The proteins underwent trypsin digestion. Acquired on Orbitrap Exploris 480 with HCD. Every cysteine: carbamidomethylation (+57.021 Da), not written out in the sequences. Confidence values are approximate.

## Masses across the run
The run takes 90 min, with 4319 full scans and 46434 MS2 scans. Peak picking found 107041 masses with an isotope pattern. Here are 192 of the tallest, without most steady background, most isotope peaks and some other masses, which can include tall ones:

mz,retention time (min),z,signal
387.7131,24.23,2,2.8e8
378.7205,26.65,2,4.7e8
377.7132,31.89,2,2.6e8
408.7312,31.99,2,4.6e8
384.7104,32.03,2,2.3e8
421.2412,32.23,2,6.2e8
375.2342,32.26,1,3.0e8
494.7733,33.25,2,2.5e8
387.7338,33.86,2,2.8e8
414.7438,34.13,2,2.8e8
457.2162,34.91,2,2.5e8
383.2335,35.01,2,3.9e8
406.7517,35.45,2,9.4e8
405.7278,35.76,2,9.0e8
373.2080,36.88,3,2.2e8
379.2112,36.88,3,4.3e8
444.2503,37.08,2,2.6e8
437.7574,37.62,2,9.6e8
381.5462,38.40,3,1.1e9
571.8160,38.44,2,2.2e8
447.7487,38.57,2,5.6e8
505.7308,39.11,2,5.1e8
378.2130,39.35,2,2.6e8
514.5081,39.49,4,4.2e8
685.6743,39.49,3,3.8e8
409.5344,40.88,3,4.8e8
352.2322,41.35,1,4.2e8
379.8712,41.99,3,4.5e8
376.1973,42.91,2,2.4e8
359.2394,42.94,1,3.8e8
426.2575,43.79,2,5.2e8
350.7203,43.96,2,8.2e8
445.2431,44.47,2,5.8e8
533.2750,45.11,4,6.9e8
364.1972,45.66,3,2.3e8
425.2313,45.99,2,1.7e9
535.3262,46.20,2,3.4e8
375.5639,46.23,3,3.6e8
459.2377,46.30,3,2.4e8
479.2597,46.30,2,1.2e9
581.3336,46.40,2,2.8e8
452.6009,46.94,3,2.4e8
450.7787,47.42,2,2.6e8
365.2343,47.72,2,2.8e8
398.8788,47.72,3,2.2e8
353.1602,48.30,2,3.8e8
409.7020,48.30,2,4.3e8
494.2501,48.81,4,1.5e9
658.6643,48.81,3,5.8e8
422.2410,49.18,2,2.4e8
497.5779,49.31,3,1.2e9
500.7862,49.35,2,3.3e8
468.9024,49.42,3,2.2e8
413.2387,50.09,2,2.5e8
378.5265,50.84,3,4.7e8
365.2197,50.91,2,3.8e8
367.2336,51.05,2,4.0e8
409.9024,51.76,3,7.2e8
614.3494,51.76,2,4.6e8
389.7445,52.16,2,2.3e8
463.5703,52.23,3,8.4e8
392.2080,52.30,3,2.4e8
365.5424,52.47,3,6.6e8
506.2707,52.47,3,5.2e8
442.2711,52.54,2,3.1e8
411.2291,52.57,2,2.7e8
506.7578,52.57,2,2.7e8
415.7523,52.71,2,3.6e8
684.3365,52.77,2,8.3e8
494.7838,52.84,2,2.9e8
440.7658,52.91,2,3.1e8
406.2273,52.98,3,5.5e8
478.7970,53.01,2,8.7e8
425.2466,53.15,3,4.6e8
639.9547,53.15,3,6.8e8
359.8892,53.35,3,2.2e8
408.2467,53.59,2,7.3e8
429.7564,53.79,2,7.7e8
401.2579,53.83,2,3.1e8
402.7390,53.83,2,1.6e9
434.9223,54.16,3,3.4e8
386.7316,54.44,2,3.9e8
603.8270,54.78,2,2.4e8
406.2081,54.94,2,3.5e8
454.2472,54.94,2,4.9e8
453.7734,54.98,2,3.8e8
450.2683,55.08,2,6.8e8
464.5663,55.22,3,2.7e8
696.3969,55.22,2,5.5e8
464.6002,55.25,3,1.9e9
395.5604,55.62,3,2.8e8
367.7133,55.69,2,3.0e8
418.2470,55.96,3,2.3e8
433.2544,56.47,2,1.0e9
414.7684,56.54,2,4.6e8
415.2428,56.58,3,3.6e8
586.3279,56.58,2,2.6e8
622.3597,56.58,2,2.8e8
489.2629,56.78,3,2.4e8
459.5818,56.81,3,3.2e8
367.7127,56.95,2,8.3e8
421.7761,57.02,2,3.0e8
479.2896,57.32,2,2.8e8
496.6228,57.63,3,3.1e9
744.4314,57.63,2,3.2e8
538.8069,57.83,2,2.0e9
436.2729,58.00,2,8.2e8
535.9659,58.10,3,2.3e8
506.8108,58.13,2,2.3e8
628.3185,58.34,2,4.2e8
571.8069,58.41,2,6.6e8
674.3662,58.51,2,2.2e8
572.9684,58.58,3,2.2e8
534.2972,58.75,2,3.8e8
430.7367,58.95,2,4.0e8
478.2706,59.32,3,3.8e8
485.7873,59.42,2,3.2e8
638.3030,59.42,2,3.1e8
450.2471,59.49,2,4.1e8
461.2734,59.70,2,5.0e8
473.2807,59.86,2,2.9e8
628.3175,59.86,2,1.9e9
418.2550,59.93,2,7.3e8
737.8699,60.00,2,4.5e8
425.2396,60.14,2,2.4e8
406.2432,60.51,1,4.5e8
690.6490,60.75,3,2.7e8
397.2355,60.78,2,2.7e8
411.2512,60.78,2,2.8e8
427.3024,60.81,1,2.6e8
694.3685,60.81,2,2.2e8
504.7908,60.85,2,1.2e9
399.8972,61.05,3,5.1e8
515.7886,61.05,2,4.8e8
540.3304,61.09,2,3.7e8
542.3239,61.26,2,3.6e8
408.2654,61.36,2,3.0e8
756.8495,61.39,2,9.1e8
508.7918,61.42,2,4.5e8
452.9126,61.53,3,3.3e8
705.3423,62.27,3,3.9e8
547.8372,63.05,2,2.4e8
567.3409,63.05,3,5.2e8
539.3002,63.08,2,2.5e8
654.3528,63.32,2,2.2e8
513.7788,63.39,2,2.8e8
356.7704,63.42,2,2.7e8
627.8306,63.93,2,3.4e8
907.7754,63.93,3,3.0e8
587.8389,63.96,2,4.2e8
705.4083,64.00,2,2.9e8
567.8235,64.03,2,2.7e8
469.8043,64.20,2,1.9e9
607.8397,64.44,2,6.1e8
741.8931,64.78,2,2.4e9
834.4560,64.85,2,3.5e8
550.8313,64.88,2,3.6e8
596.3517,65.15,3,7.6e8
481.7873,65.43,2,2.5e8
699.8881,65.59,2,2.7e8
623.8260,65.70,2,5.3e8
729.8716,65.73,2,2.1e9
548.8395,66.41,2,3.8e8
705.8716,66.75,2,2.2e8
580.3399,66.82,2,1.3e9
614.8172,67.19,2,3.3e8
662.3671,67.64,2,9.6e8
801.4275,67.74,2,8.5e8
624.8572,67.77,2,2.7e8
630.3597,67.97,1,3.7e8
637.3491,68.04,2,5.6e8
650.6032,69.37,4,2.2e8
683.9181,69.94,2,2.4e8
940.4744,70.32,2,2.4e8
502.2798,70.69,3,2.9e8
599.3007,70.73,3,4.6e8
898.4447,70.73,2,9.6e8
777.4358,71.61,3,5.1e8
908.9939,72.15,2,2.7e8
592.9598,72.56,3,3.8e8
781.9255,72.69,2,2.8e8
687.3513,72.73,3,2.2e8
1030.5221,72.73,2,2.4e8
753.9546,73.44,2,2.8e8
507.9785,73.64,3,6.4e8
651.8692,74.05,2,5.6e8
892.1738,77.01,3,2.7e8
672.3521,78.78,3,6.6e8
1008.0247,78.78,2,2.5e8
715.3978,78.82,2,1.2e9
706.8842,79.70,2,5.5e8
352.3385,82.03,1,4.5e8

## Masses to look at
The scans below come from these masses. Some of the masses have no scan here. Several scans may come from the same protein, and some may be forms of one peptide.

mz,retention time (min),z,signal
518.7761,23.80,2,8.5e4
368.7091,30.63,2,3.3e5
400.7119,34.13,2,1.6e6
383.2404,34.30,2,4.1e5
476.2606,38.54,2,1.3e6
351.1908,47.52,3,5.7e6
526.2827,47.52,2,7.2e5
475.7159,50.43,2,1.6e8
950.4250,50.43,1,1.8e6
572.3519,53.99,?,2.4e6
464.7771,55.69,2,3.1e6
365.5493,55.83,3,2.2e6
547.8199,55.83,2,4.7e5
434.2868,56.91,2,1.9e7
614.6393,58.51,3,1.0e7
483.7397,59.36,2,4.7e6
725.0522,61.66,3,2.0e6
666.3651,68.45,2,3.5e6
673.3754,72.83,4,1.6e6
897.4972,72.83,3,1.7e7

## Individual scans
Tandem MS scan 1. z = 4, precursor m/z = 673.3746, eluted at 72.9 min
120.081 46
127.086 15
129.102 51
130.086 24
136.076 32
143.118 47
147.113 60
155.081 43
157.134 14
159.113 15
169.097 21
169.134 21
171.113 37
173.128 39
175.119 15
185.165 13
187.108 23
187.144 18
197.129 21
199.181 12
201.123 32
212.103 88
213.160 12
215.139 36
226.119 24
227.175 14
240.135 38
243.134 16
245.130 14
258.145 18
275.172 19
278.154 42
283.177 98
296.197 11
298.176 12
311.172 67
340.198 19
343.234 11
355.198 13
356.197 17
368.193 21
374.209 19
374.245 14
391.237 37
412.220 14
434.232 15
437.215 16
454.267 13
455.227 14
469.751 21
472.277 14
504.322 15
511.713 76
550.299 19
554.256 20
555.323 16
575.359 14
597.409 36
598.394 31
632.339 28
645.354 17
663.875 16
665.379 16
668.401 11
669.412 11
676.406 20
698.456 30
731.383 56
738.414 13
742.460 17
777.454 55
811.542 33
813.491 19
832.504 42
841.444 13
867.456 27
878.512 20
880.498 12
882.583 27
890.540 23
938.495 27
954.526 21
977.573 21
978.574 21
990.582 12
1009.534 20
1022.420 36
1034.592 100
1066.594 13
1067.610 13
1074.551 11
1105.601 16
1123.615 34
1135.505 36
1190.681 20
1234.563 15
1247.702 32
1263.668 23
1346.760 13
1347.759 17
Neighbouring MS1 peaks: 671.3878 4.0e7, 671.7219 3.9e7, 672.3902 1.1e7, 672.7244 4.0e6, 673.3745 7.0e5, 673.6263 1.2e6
First choice: AVIEGSPFITLVTVSADGTPHPIIAGK, probability 0.90
Peak identities:
F immonium: 120.081
y1-H2O: 129.102
y1-NH3: 130.086
a2: 143.118
y1: 147.113
b2: 171.113
y2-NH3: 187.108
y3-NH3: 258.145
y3: 275.172
y6: 598.394
y13^2: 632.339
y8: 832.504
y10: 990.582
y21^2: 1067.610
y11: 1105.601
y13: 1263.668

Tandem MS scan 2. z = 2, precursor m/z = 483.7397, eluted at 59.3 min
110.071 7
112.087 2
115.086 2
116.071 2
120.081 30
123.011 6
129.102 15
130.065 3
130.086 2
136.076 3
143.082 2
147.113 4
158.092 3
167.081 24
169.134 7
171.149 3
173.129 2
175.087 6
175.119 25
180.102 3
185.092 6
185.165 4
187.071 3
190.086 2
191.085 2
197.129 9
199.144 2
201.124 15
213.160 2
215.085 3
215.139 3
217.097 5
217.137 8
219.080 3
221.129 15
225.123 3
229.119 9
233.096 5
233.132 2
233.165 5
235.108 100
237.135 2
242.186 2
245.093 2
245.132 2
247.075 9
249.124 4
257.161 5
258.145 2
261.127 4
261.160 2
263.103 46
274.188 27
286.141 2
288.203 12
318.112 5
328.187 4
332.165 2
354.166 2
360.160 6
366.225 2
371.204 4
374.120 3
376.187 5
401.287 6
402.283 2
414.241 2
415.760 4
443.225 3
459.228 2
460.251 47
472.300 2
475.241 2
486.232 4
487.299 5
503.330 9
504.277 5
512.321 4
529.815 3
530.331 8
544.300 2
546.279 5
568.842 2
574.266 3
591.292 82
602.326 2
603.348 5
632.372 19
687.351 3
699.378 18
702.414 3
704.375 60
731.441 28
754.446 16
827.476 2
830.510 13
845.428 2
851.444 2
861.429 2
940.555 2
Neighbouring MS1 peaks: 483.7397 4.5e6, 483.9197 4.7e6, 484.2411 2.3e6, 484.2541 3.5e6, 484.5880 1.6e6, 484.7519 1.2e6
First choice: DFLMGEVR, probability 0.99
Peak identities:
R-NH3 immonium: 112.087
F immonium: 120.081
y1-NH3: 158.092
y1: 175.119
internal GE: 187.071
internal EV-CO: 201.124
internal LM-CO: 217.137
internal EV: 229.119
internal FL-CO: 233.165
a2: 235.108
b2-H2O: 245.093
internal LM: 245.132
y2-NH3: 257.161
internal FL: 261.160
b2: 263.103
y2: 274.188
internal GEV: 286.141
internal MGE: 318.112
b3: 376.187
y4-NH3: 443.225
y4: 460.251
y5-NH3: 574.266
y5: 591.292
y6-NH3: 687.351
y6: 704.375
y7: 851.444
Probably mixed in: TFLM[Oxidation]LKPDAIQR, charge 3, m/z 483.60; its peaks: b2 249.124, y4 487.299, y5 602.326, y6 699.378, y7 827.476, y8 940.555

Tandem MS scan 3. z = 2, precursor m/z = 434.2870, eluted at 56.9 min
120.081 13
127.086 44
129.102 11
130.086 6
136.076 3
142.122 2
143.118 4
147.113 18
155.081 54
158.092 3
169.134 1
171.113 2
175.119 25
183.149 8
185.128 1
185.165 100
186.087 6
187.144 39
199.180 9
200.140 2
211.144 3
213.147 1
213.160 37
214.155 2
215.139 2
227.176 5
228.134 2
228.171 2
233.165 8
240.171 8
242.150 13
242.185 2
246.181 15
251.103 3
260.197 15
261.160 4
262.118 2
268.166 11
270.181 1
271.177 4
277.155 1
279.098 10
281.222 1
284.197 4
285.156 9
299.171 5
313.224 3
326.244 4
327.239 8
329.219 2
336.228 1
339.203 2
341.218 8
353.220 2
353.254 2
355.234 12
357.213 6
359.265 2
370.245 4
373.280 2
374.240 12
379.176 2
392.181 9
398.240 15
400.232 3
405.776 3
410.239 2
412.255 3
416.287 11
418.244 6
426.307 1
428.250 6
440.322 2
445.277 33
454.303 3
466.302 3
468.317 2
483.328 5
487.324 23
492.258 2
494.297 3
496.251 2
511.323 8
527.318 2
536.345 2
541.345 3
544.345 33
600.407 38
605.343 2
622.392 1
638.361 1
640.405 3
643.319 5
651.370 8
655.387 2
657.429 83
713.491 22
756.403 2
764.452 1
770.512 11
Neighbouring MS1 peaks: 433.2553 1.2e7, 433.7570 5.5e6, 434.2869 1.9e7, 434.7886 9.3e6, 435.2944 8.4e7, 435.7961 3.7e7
First choice: GPIIAGIVK, probability 0.99
Peak identities:
a2: 127.086
y1-H2O: 129.102
y1-NH3: 130.086
y1: 147.113
b2: 155.081
y2-H2O: 228.171
a3: 240.171
internal IAG: 242.150
y2: 246.181
b3: 268.166
internal GIV: 270.181
internal AGIV: 341.218
internal IIAG: 355.234
y3: 359.265
y8^2: 405.776
y4: 416.287
y5: 487.324
y6: 600.407
b7: 622.392
y7: 713.491
Probably mixed in: TIDYLLK, charge 2, m/z 433.25; its peaks: b2 215.139, y2 260.197, y3 373.280, y4 536.345, y5 651.370, y6 764.452

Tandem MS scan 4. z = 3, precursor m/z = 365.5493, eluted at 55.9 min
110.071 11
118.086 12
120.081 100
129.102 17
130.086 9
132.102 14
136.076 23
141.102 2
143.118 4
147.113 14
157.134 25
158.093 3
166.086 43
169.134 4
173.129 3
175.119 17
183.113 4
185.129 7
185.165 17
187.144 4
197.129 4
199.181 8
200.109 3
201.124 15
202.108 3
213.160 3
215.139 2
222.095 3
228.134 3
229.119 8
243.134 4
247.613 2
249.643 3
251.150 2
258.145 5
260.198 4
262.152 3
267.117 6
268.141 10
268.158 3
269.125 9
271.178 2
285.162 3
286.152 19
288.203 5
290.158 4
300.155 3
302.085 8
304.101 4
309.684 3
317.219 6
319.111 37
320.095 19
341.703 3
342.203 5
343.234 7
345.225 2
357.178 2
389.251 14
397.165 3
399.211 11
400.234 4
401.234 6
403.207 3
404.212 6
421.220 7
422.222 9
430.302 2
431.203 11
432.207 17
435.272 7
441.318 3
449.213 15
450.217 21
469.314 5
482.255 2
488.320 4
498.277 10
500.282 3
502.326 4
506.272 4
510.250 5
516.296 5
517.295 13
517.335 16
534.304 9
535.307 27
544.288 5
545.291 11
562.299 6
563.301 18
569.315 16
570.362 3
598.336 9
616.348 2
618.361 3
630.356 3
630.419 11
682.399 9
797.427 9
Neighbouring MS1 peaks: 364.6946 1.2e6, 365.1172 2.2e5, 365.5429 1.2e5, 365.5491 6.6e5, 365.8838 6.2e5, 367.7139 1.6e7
First choice: ALLDLAVHSR, probability 0.90
Peak identities:
H immonium: 110.071
a2: 157.134
y1-NH3: 158.093
y1: 175.119
b2: 185.129
y3^2: 200.109
y4^2: 249.643
y2: 262.152
y5^2: 285.162
y6^2: 341.703
y3: 399.211
y4: 498.277
y5: 569.315
y6: 682.399
y7: 797.427

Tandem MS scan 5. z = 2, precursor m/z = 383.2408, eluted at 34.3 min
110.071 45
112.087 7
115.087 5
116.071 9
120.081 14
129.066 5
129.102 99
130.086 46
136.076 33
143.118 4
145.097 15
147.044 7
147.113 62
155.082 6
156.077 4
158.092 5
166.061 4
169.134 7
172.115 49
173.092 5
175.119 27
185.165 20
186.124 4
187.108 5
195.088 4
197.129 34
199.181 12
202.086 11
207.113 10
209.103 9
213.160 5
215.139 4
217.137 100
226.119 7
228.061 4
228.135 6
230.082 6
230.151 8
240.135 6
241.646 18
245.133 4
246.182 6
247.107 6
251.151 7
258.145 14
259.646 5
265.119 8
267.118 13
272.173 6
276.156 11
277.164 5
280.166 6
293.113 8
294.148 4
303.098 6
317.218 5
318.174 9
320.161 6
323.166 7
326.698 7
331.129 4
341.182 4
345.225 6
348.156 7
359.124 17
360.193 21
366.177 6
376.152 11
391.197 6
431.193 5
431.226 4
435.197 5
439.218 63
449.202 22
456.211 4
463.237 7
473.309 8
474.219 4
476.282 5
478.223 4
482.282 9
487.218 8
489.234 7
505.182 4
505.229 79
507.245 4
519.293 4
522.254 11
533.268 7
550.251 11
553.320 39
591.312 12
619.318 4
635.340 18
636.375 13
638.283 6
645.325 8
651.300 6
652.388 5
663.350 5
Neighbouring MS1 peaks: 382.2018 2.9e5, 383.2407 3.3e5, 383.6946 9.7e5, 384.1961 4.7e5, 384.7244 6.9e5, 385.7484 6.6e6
First choice: LVAHGIR, probability 0.65
Peak identities:
H immonium: 110.071
R-NH3 immonium: 112.087
y1-NH3: 158.092
y1: 175.119
a2: 185.165
b2: 213.160
y4^2: 241.646
y5^2: 277.164
y6^2: 326.698
y3: 345.225
y4: 482.282
y5: 553.320
y6: 652.388
Probably mixed in: KYGVAVK, charge 2, m/z 382.74; its peaks: y1 147.113, y2 246.182, y3 317.218, y5 473.309, b5 519.293, y6 636.375

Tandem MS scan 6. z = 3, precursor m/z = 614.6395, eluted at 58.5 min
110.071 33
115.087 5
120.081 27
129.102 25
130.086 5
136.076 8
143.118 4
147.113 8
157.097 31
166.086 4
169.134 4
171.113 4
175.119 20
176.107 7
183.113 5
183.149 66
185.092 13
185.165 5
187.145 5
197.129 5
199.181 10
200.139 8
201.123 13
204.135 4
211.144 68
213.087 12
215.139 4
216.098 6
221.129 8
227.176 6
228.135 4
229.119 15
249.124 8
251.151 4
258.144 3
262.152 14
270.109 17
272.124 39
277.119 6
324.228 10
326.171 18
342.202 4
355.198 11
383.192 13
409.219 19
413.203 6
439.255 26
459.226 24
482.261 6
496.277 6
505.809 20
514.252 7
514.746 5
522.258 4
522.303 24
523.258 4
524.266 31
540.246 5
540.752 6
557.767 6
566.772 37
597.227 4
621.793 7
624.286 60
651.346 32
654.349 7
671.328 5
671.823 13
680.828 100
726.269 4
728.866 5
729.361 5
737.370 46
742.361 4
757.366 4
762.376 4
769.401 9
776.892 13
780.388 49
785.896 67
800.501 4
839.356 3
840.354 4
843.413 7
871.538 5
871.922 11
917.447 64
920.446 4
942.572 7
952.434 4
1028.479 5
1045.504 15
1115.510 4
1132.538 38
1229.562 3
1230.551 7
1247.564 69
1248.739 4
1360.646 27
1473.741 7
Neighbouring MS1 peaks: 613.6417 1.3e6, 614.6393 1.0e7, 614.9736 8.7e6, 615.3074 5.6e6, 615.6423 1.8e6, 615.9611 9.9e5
First choice: VGDPLIDSQHEELFSR, probability 0.99
Peak identities:
H immonium: 110.071
F immonium: 120.081
a2: 129.102
b2: 157.097
y1: 175.119
internal PL-CO: 183.149
internal DP-CO: 185.092
internal LI-CO: 199.181
internal ID-CO: 201.123
internal PL: 211.144
internal DP: 213.087
internal SQ: 216.098
internal LI: 227.176
internal ID: 229.119
y2: 262.152
internal GDP: 270.109
b3: 272.124
internal PLI: 324.228
internal DPL: 326.171
internal LID: 342.202
internal GDPL: 383.192
y3: 409.219
internal DPLI: 439.255
y7^2: 459.226
b5: 482.261
y8-H2O^2: 514.252
y8-NH3^2: 514.746
y4: 522.303
y8^2: 523.258
y13^3: 524.266
y9-H2O^2: 557.767
y9^2: 566.772
y10^2: 624.286
y5: 651.346
internal PLIDSQ: 654.349
y11-H2O^2: 671.823
y11^2: 680.828
y12^2: 737.370
y6-H2O: 762.376
y13-H2O^2: 776.892
y6: 780.388
y13^2: 785.896
y14^2: 843.413
y15^2: 871.922
y7: 917.447
y8-NH3: 1028.479
y8: 1045.504
y9-NH3: 1115.510
y9: 1132.538
y10-H2O: 1229.562
y10: 1247.564
y11: 1360.646
y12: 1473.741

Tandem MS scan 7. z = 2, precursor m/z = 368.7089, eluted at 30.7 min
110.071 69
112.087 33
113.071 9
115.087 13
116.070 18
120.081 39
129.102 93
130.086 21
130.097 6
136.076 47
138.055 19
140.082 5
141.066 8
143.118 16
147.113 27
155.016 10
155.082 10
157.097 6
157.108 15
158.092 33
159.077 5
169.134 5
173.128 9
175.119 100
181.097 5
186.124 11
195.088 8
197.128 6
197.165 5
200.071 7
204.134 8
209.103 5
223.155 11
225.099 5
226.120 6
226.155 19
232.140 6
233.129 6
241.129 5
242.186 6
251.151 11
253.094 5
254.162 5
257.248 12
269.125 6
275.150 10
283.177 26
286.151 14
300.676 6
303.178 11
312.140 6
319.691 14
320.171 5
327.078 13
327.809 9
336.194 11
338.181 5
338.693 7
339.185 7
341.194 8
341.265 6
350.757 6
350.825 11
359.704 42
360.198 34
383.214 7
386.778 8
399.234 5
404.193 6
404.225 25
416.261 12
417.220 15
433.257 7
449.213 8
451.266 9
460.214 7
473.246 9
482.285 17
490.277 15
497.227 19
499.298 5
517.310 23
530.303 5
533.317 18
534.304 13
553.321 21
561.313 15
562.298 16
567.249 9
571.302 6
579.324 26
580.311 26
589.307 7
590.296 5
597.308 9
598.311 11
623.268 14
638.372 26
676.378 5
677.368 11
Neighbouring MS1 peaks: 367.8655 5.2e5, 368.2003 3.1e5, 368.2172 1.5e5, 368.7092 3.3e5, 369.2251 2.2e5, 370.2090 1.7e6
First choice: unidentified

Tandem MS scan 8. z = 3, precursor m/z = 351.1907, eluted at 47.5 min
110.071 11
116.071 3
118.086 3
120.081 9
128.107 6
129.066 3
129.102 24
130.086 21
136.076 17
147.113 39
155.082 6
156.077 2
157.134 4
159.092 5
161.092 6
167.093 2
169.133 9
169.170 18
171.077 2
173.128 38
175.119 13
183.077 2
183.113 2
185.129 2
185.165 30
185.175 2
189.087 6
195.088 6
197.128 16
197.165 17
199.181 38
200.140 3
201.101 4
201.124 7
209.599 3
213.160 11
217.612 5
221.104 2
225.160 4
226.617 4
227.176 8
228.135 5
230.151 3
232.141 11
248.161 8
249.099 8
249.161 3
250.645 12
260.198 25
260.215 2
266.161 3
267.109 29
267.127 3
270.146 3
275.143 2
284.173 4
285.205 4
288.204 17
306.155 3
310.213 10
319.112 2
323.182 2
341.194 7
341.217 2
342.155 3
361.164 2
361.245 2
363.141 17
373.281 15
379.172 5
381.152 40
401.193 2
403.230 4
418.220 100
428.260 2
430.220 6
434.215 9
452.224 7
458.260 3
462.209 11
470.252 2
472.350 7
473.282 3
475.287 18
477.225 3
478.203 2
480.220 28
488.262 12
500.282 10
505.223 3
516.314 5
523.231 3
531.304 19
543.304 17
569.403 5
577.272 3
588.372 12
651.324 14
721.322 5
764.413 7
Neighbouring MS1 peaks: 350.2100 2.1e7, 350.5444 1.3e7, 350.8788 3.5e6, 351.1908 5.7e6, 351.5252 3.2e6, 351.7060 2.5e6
First choice: VTSLYFGHK, probability 0.99
Peak identities:
H immonium: 110.071
F immonium: 120.081
y1-H2O: 129.102
y1-NH3: 130.086
Y immonium: 136.076
y1: 147.113
a2: 173.128
b2-H2O: 183.113
b2: 201.124
y2-H2O: 266.161
b3-H2O: 270.146
y2: 284.173
y3-H2O: 323.182
y3: 341.194
y4-H2O: 470.252
y4: 488.262
y5: 651.324
y6: 764.413
Probably mixed in: EHNVPVIIK, charge 3, m/z 350.21; its peaks: y2 260.198, b2 267.109, y3 373.281, b3 381.152, y4 472.350, b4 480.220, y5 569.403, b5 577.272

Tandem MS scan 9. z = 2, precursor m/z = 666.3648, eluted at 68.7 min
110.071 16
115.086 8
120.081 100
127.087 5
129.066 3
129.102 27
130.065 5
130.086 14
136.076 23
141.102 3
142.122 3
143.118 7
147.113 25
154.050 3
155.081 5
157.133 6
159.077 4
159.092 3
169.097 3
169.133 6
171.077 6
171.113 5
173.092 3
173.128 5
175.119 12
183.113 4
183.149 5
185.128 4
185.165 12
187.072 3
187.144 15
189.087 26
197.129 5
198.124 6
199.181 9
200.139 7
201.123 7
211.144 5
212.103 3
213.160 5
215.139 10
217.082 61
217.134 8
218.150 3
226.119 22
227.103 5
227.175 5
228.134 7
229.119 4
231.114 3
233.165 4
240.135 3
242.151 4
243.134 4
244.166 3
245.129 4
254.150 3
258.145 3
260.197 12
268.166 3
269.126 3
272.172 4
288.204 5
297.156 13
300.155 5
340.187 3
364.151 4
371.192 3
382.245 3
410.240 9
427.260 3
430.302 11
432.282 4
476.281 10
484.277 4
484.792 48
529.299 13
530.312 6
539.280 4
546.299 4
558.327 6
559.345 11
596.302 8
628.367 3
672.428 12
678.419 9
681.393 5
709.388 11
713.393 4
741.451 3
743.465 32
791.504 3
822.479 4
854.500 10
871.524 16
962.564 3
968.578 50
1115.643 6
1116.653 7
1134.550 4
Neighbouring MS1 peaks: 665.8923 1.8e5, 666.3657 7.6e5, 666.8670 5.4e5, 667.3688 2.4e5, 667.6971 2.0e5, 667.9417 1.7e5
First choice: SEFPQAIEGILK, probability 0.99
Peak identities:
F immonium: 120.081
y1-H2O: 129.102
y1-NH3: 130.086
internal GI-CO: 143.118
y1: 147.113
internal AI-CO: 157.133
internal EG-CO: 159.077
internal GI: 171.113
internal AI: 185.128
internal EG: 187.072
a2: 189.087
internal PQ-CO: 198.124
internal IL-CO: 199.181
internal IE-CO: 215.139
b2: 217.082
internal FP-CO: 217.134
internal PQ: 226.119
internal IL: 227.175
internal IE: 243.134
internal FP: 245.129
y2: 260.197
internal PQA: 297.156
internal IEG: 300.155
b3: 364.151
internal AIEG: 371.192
internal PQAI: 410.240
y8-H2O^2: 427.260
y4: 430.302
y9-NH3^2: 476.281
y9^2: 484.792
internal PQAIE: 539.280
y10^2: 558.327
y5: 559.345
internal PQAIEG: 596.302
y6: 672.428
y7: 743.465
y8-NH3: 854.500
y8: 871.524
y9: 968.578
y10: 1115.643
y10+i: 1116.653

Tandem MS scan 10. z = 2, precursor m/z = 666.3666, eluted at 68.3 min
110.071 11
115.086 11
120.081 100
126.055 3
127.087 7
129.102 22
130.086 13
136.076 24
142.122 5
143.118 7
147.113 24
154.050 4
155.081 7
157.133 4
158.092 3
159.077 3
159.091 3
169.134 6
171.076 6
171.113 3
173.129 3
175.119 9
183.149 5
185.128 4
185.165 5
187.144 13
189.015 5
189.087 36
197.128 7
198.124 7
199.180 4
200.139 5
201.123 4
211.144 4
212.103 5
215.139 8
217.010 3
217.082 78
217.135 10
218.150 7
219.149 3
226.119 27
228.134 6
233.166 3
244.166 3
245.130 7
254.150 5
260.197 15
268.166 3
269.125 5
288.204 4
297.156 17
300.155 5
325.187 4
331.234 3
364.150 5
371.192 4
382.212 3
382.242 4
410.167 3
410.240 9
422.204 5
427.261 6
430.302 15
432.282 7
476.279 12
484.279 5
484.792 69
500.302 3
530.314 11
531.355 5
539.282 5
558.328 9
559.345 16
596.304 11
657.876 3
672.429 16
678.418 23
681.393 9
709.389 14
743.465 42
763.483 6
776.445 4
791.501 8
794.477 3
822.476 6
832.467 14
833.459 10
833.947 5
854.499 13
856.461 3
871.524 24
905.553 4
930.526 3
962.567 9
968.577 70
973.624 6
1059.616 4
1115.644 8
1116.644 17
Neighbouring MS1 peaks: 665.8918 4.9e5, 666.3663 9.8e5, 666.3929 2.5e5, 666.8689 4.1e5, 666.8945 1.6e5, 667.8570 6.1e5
The same precursor as scan 9 and at about the same time. Recurring here: that scan's y5, y6, y7, y8, y9, y9^2, y10 and y10^2.
First choice: SEFPQAIEGILK, probability 0.99
Peak identities:
F immonium: 120.081
y1-H2O: 129.102
y1-NH3: 130.086
internal GI-CO: 143.118
y1: 147.113
internal AI-CO: 157.133
internal GI: 171.113
internal AI: 185.128
a2: 189.087
internal PQ-CO: 198.124
b2: 217.082
internal FP-CO: 217.135
internal PQ: 226.119
internal FP: 245.130
y2: 260.197
internal PQA: 297.156
internal IEG: 300.155
b3: 364.150
internal AIEG: 371.192
internal PQAI: 410.240
y8-H2O^2: 427.261
y4: 430.302
y9-NH3^2: 476.279
y9^2: 484.792
internal PQAIE: 539.282
y10^2: 558.328
y5: 559.345
internal PQAIEG: 596.304
y6: 672.429
y7: 743.465
y8-NH3: 854.499
y8: 871.524
y9: 968.577
y10: 1115.644
Probably mixed in: ITGPGNIFVTLAK, charge 2, m/z 665.89; its peaks: b2 215.139, y2 218.150, y3 331.234, y4 432.282, y6 678.418, y7 791.501, y9 962.567, y10 1059.616, y11 1116.644

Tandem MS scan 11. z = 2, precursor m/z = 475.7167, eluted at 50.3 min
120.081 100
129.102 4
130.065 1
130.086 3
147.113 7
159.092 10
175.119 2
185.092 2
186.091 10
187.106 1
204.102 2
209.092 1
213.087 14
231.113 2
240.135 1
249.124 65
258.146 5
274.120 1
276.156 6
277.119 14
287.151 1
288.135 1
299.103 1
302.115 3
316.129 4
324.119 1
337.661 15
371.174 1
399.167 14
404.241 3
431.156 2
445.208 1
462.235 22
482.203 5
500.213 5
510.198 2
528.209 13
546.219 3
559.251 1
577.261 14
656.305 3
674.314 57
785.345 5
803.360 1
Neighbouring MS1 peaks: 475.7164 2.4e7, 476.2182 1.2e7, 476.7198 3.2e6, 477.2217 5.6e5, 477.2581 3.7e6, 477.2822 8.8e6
First choice: FEPDWEK, probability 0.99
Peak identities:
F immonium: 120.081
y1-H2O: 129.102
y1-NH3: 130.086
y1: 147.113
W immonium: 159.092
internal PD-CO: 185.092
internal PD: 213.087
a2: 249.124
y2-H2O: 258.146
internal DW-CO: 274.120
y2: 276.156
b2: 277.119
internal WE-CO: 288.135
internal DW: 302.115
internal WE: 316.129
y5^2: 337.661
internal PDW: 399.167
internal DWE: 431.156
y3-NH3: 445.208
y3: 462.235
internal EPDW: 528.209
y4-H2O: 559.251
y4: 577.261
y5-H2O: 656.305
y5: 674.314
y6-H2O: 785.345
y6: 803.360

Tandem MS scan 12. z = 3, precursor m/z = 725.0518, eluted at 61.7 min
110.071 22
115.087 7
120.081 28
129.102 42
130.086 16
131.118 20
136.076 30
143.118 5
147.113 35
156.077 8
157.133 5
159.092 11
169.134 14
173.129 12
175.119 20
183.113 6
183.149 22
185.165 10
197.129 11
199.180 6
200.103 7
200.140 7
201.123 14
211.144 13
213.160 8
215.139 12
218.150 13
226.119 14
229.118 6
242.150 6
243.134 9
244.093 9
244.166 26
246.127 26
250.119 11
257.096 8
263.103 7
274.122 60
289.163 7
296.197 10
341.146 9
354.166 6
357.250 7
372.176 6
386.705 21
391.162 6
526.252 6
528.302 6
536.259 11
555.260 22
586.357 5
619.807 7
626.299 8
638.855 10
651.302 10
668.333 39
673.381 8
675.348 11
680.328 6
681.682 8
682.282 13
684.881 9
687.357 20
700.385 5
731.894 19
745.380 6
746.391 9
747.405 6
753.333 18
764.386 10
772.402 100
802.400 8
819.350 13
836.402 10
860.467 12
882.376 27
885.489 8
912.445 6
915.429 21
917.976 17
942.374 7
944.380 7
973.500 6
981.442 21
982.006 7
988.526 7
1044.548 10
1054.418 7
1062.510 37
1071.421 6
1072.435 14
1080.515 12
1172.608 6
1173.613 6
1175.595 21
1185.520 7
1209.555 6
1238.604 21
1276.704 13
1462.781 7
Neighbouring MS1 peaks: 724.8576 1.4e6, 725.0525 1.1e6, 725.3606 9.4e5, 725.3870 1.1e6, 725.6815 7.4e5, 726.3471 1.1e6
First choice: LPQDGSIWGSNYIRPSALAK, probability 0.90
Peak identities:
y1-H2O: 129.102
y1-NH3: 130.086
Y immonium: 136.076
y1: 147.113
W immonium: 159.092
a2: 183.149
y2-H2O: 200.140
y2-NH3: 201.123
b2: 211.144
y2: 218.150
y6: 586.357
y12^2: 638.855
y19^3: 687.357
y13^2: 731.894
y16^2: 860.467
y17^2: 917.976
y18-NH3^2: 973.500
y18^2: 982.006
y12: 1276.704
y13: 1462.781

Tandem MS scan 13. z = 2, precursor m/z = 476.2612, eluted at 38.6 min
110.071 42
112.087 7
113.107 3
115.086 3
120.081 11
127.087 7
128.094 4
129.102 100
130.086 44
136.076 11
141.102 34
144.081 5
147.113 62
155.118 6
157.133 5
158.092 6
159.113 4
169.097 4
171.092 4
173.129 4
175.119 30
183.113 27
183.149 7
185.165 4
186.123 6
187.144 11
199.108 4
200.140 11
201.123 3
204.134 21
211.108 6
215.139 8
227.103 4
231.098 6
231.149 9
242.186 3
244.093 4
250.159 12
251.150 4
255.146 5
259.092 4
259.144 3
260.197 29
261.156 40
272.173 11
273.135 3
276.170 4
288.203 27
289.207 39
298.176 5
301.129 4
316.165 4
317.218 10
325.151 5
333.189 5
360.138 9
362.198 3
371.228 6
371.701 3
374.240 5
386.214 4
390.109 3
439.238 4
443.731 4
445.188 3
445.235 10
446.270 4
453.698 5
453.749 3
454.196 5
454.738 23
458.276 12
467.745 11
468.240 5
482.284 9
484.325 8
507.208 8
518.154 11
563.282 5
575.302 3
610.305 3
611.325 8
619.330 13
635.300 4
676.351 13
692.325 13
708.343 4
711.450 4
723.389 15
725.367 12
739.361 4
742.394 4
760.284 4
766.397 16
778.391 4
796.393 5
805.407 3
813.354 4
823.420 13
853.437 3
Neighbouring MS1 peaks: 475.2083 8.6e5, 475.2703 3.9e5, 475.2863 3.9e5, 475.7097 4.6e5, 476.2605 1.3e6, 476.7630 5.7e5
First choice: KFTEADLK, probability 0.99
Peak identities:
F immonium: 120.081
y1-H2O: 129.102
y1-NH3: 130.086
y1: 147.113
y2-H2O: 242.186
b2-NH3: 259.144
y2: 260.197
b2: 276.170
prec-NH3^2: 467.745
y5: 575.302
y6: 676.351
b6: 692.325
b7: 805.407
y7: 823.420

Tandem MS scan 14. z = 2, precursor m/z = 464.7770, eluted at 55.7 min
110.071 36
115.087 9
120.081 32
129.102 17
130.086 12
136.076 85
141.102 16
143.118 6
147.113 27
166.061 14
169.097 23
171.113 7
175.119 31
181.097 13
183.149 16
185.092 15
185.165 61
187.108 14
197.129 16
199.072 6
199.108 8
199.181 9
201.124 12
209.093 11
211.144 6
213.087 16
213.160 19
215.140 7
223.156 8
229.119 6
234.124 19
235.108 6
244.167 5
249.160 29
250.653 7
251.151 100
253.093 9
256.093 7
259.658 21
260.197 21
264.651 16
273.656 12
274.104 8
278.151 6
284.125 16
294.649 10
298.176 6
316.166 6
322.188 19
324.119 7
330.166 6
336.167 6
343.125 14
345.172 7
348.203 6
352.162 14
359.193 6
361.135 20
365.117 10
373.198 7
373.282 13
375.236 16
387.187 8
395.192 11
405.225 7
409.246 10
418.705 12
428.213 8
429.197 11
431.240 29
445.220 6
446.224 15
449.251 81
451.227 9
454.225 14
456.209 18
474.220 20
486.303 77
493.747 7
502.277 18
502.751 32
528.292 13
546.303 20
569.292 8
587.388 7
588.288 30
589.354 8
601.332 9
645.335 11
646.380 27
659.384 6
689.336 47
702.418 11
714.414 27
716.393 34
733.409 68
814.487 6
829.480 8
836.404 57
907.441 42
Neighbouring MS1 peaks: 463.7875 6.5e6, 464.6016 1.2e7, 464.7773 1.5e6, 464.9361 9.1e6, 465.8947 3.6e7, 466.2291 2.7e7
First choice: VLGEELIR, probability 0.50
Peak identities:
y1: 175.119
a2: 185.165
b2: 213.160
y6: 716.393
y7: 829.480
Probably mixed in: LHPTPISGTDLLK, charge 3, m/z 464.60; its peaks: y1 147.113, b2 251.151, y2 260.197, b3 348.203, y3 373.282, b4 449.251, b5 546.303, y5 589.354, y6 646.380, b6 659.384, y7 733.409

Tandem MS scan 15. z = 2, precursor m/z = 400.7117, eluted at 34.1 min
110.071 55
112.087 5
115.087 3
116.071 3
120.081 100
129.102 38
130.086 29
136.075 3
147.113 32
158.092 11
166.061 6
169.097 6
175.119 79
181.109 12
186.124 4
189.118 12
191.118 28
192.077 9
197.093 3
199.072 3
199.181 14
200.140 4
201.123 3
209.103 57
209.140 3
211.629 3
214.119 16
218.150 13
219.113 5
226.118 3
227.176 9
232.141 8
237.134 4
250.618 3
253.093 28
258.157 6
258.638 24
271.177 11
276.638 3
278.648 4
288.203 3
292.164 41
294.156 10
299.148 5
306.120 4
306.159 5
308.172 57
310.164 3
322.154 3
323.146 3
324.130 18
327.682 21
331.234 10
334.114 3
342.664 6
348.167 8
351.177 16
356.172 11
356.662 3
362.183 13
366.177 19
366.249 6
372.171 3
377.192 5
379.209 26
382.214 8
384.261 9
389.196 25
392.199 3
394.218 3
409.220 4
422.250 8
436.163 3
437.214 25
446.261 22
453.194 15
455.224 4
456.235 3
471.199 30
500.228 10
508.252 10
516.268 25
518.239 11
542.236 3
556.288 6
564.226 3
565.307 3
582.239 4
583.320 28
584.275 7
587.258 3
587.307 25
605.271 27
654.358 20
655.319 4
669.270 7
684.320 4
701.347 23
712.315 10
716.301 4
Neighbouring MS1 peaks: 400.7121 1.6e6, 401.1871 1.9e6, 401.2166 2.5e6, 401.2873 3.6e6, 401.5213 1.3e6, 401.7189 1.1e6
First choice: VNAHFGR, probability 0.99
Peak identities:
H immonium: 110.071
R-NH3 immonium: 112.087
F immonium: 120.081
y1-NH3: 158.092
y1: 175.119
a2: 186.124
b2-NH3: 197.093
b2: 214.119
y2: 232.141
y4^2: 258.638
y5^2: 294.156
internal NAH: 323.146
y6-NH3^2: 342.664
y6^2: 351.177
internal AHF: 356.172
y3-NH3: 362.183
y3: 379.209
prec-NH3^2: 392.199
y4: 516.268
y5: 587.307
y6-NH3: 684.320
y6: 701.347
Probably mixed in: AHVPQSEM[Oxidation]MR, charge 3, m/z 401.19; its peaks: b2 209.103, y2 306.159, b3 308.172, y3 453.194, y4 582.239, y5 669.270

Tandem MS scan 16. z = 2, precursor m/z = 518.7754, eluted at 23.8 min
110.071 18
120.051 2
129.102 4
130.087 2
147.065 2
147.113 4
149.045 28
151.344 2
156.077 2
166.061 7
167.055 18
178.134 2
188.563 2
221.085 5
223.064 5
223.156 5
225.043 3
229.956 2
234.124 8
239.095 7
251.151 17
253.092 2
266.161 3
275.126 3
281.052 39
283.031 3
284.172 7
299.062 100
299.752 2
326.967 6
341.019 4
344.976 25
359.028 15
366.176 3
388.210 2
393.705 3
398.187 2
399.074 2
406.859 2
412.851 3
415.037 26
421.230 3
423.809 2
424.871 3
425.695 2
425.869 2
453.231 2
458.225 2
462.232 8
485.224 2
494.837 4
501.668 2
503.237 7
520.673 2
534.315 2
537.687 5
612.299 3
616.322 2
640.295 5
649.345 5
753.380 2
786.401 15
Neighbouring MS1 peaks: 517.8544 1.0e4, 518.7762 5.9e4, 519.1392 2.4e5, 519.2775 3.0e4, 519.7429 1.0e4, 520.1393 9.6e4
First choice: LHHDIHHK, probability 0.99
Peak identities:
H immonium: 110.071
y1-H2O: 129.102
y1-NH3: 130.087
y1: 147.113
a2: 223.156
b2: 251.151
y2-H2O: 266.161
y2: 284.172
internal HDI: 366.176
b3: 388.210
y6^2: 393.705
y3: 421.230
y7-H2O^2: 453.231
y7^2: 462.232
b4-H2O: 485.224
b4: 503.237
y4: 534.315
b5: 616.322
y5: 649.345
b6: 753.380
y6: 786.401

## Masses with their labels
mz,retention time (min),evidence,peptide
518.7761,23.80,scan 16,LHHDIHHK
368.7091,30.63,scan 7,unassigned
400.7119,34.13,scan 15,VNAHFGR
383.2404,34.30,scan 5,LVAHGIR (uncertain)
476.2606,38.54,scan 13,KFTEADLK
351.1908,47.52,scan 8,VTSLYFGHK
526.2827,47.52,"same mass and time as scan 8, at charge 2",VTSLYFGHK
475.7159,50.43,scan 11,FEPDWEK
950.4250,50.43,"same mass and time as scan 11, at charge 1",FEPDWEK
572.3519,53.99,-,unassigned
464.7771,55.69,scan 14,VLGEELIR (uncertain)
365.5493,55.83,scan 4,ALLDLAVHSR
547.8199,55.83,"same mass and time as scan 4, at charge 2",ALLDLAVHSR
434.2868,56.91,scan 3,GPIIAGIVK
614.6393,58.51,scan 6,VGDPLIDSQHEELFSR
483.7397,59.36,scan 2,DFLMGEVR
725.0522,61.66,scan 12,LPQDGSIWGSNYIRPSALAK
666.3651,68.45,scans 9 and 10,SEFPQAIEGILK
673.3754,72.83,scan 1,AVIEGSPFITLVTVSADGTPHPIIAGK
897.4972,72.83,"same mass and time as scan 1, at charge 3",AVIEGSPFITLVTVSADGTPHPIIAGK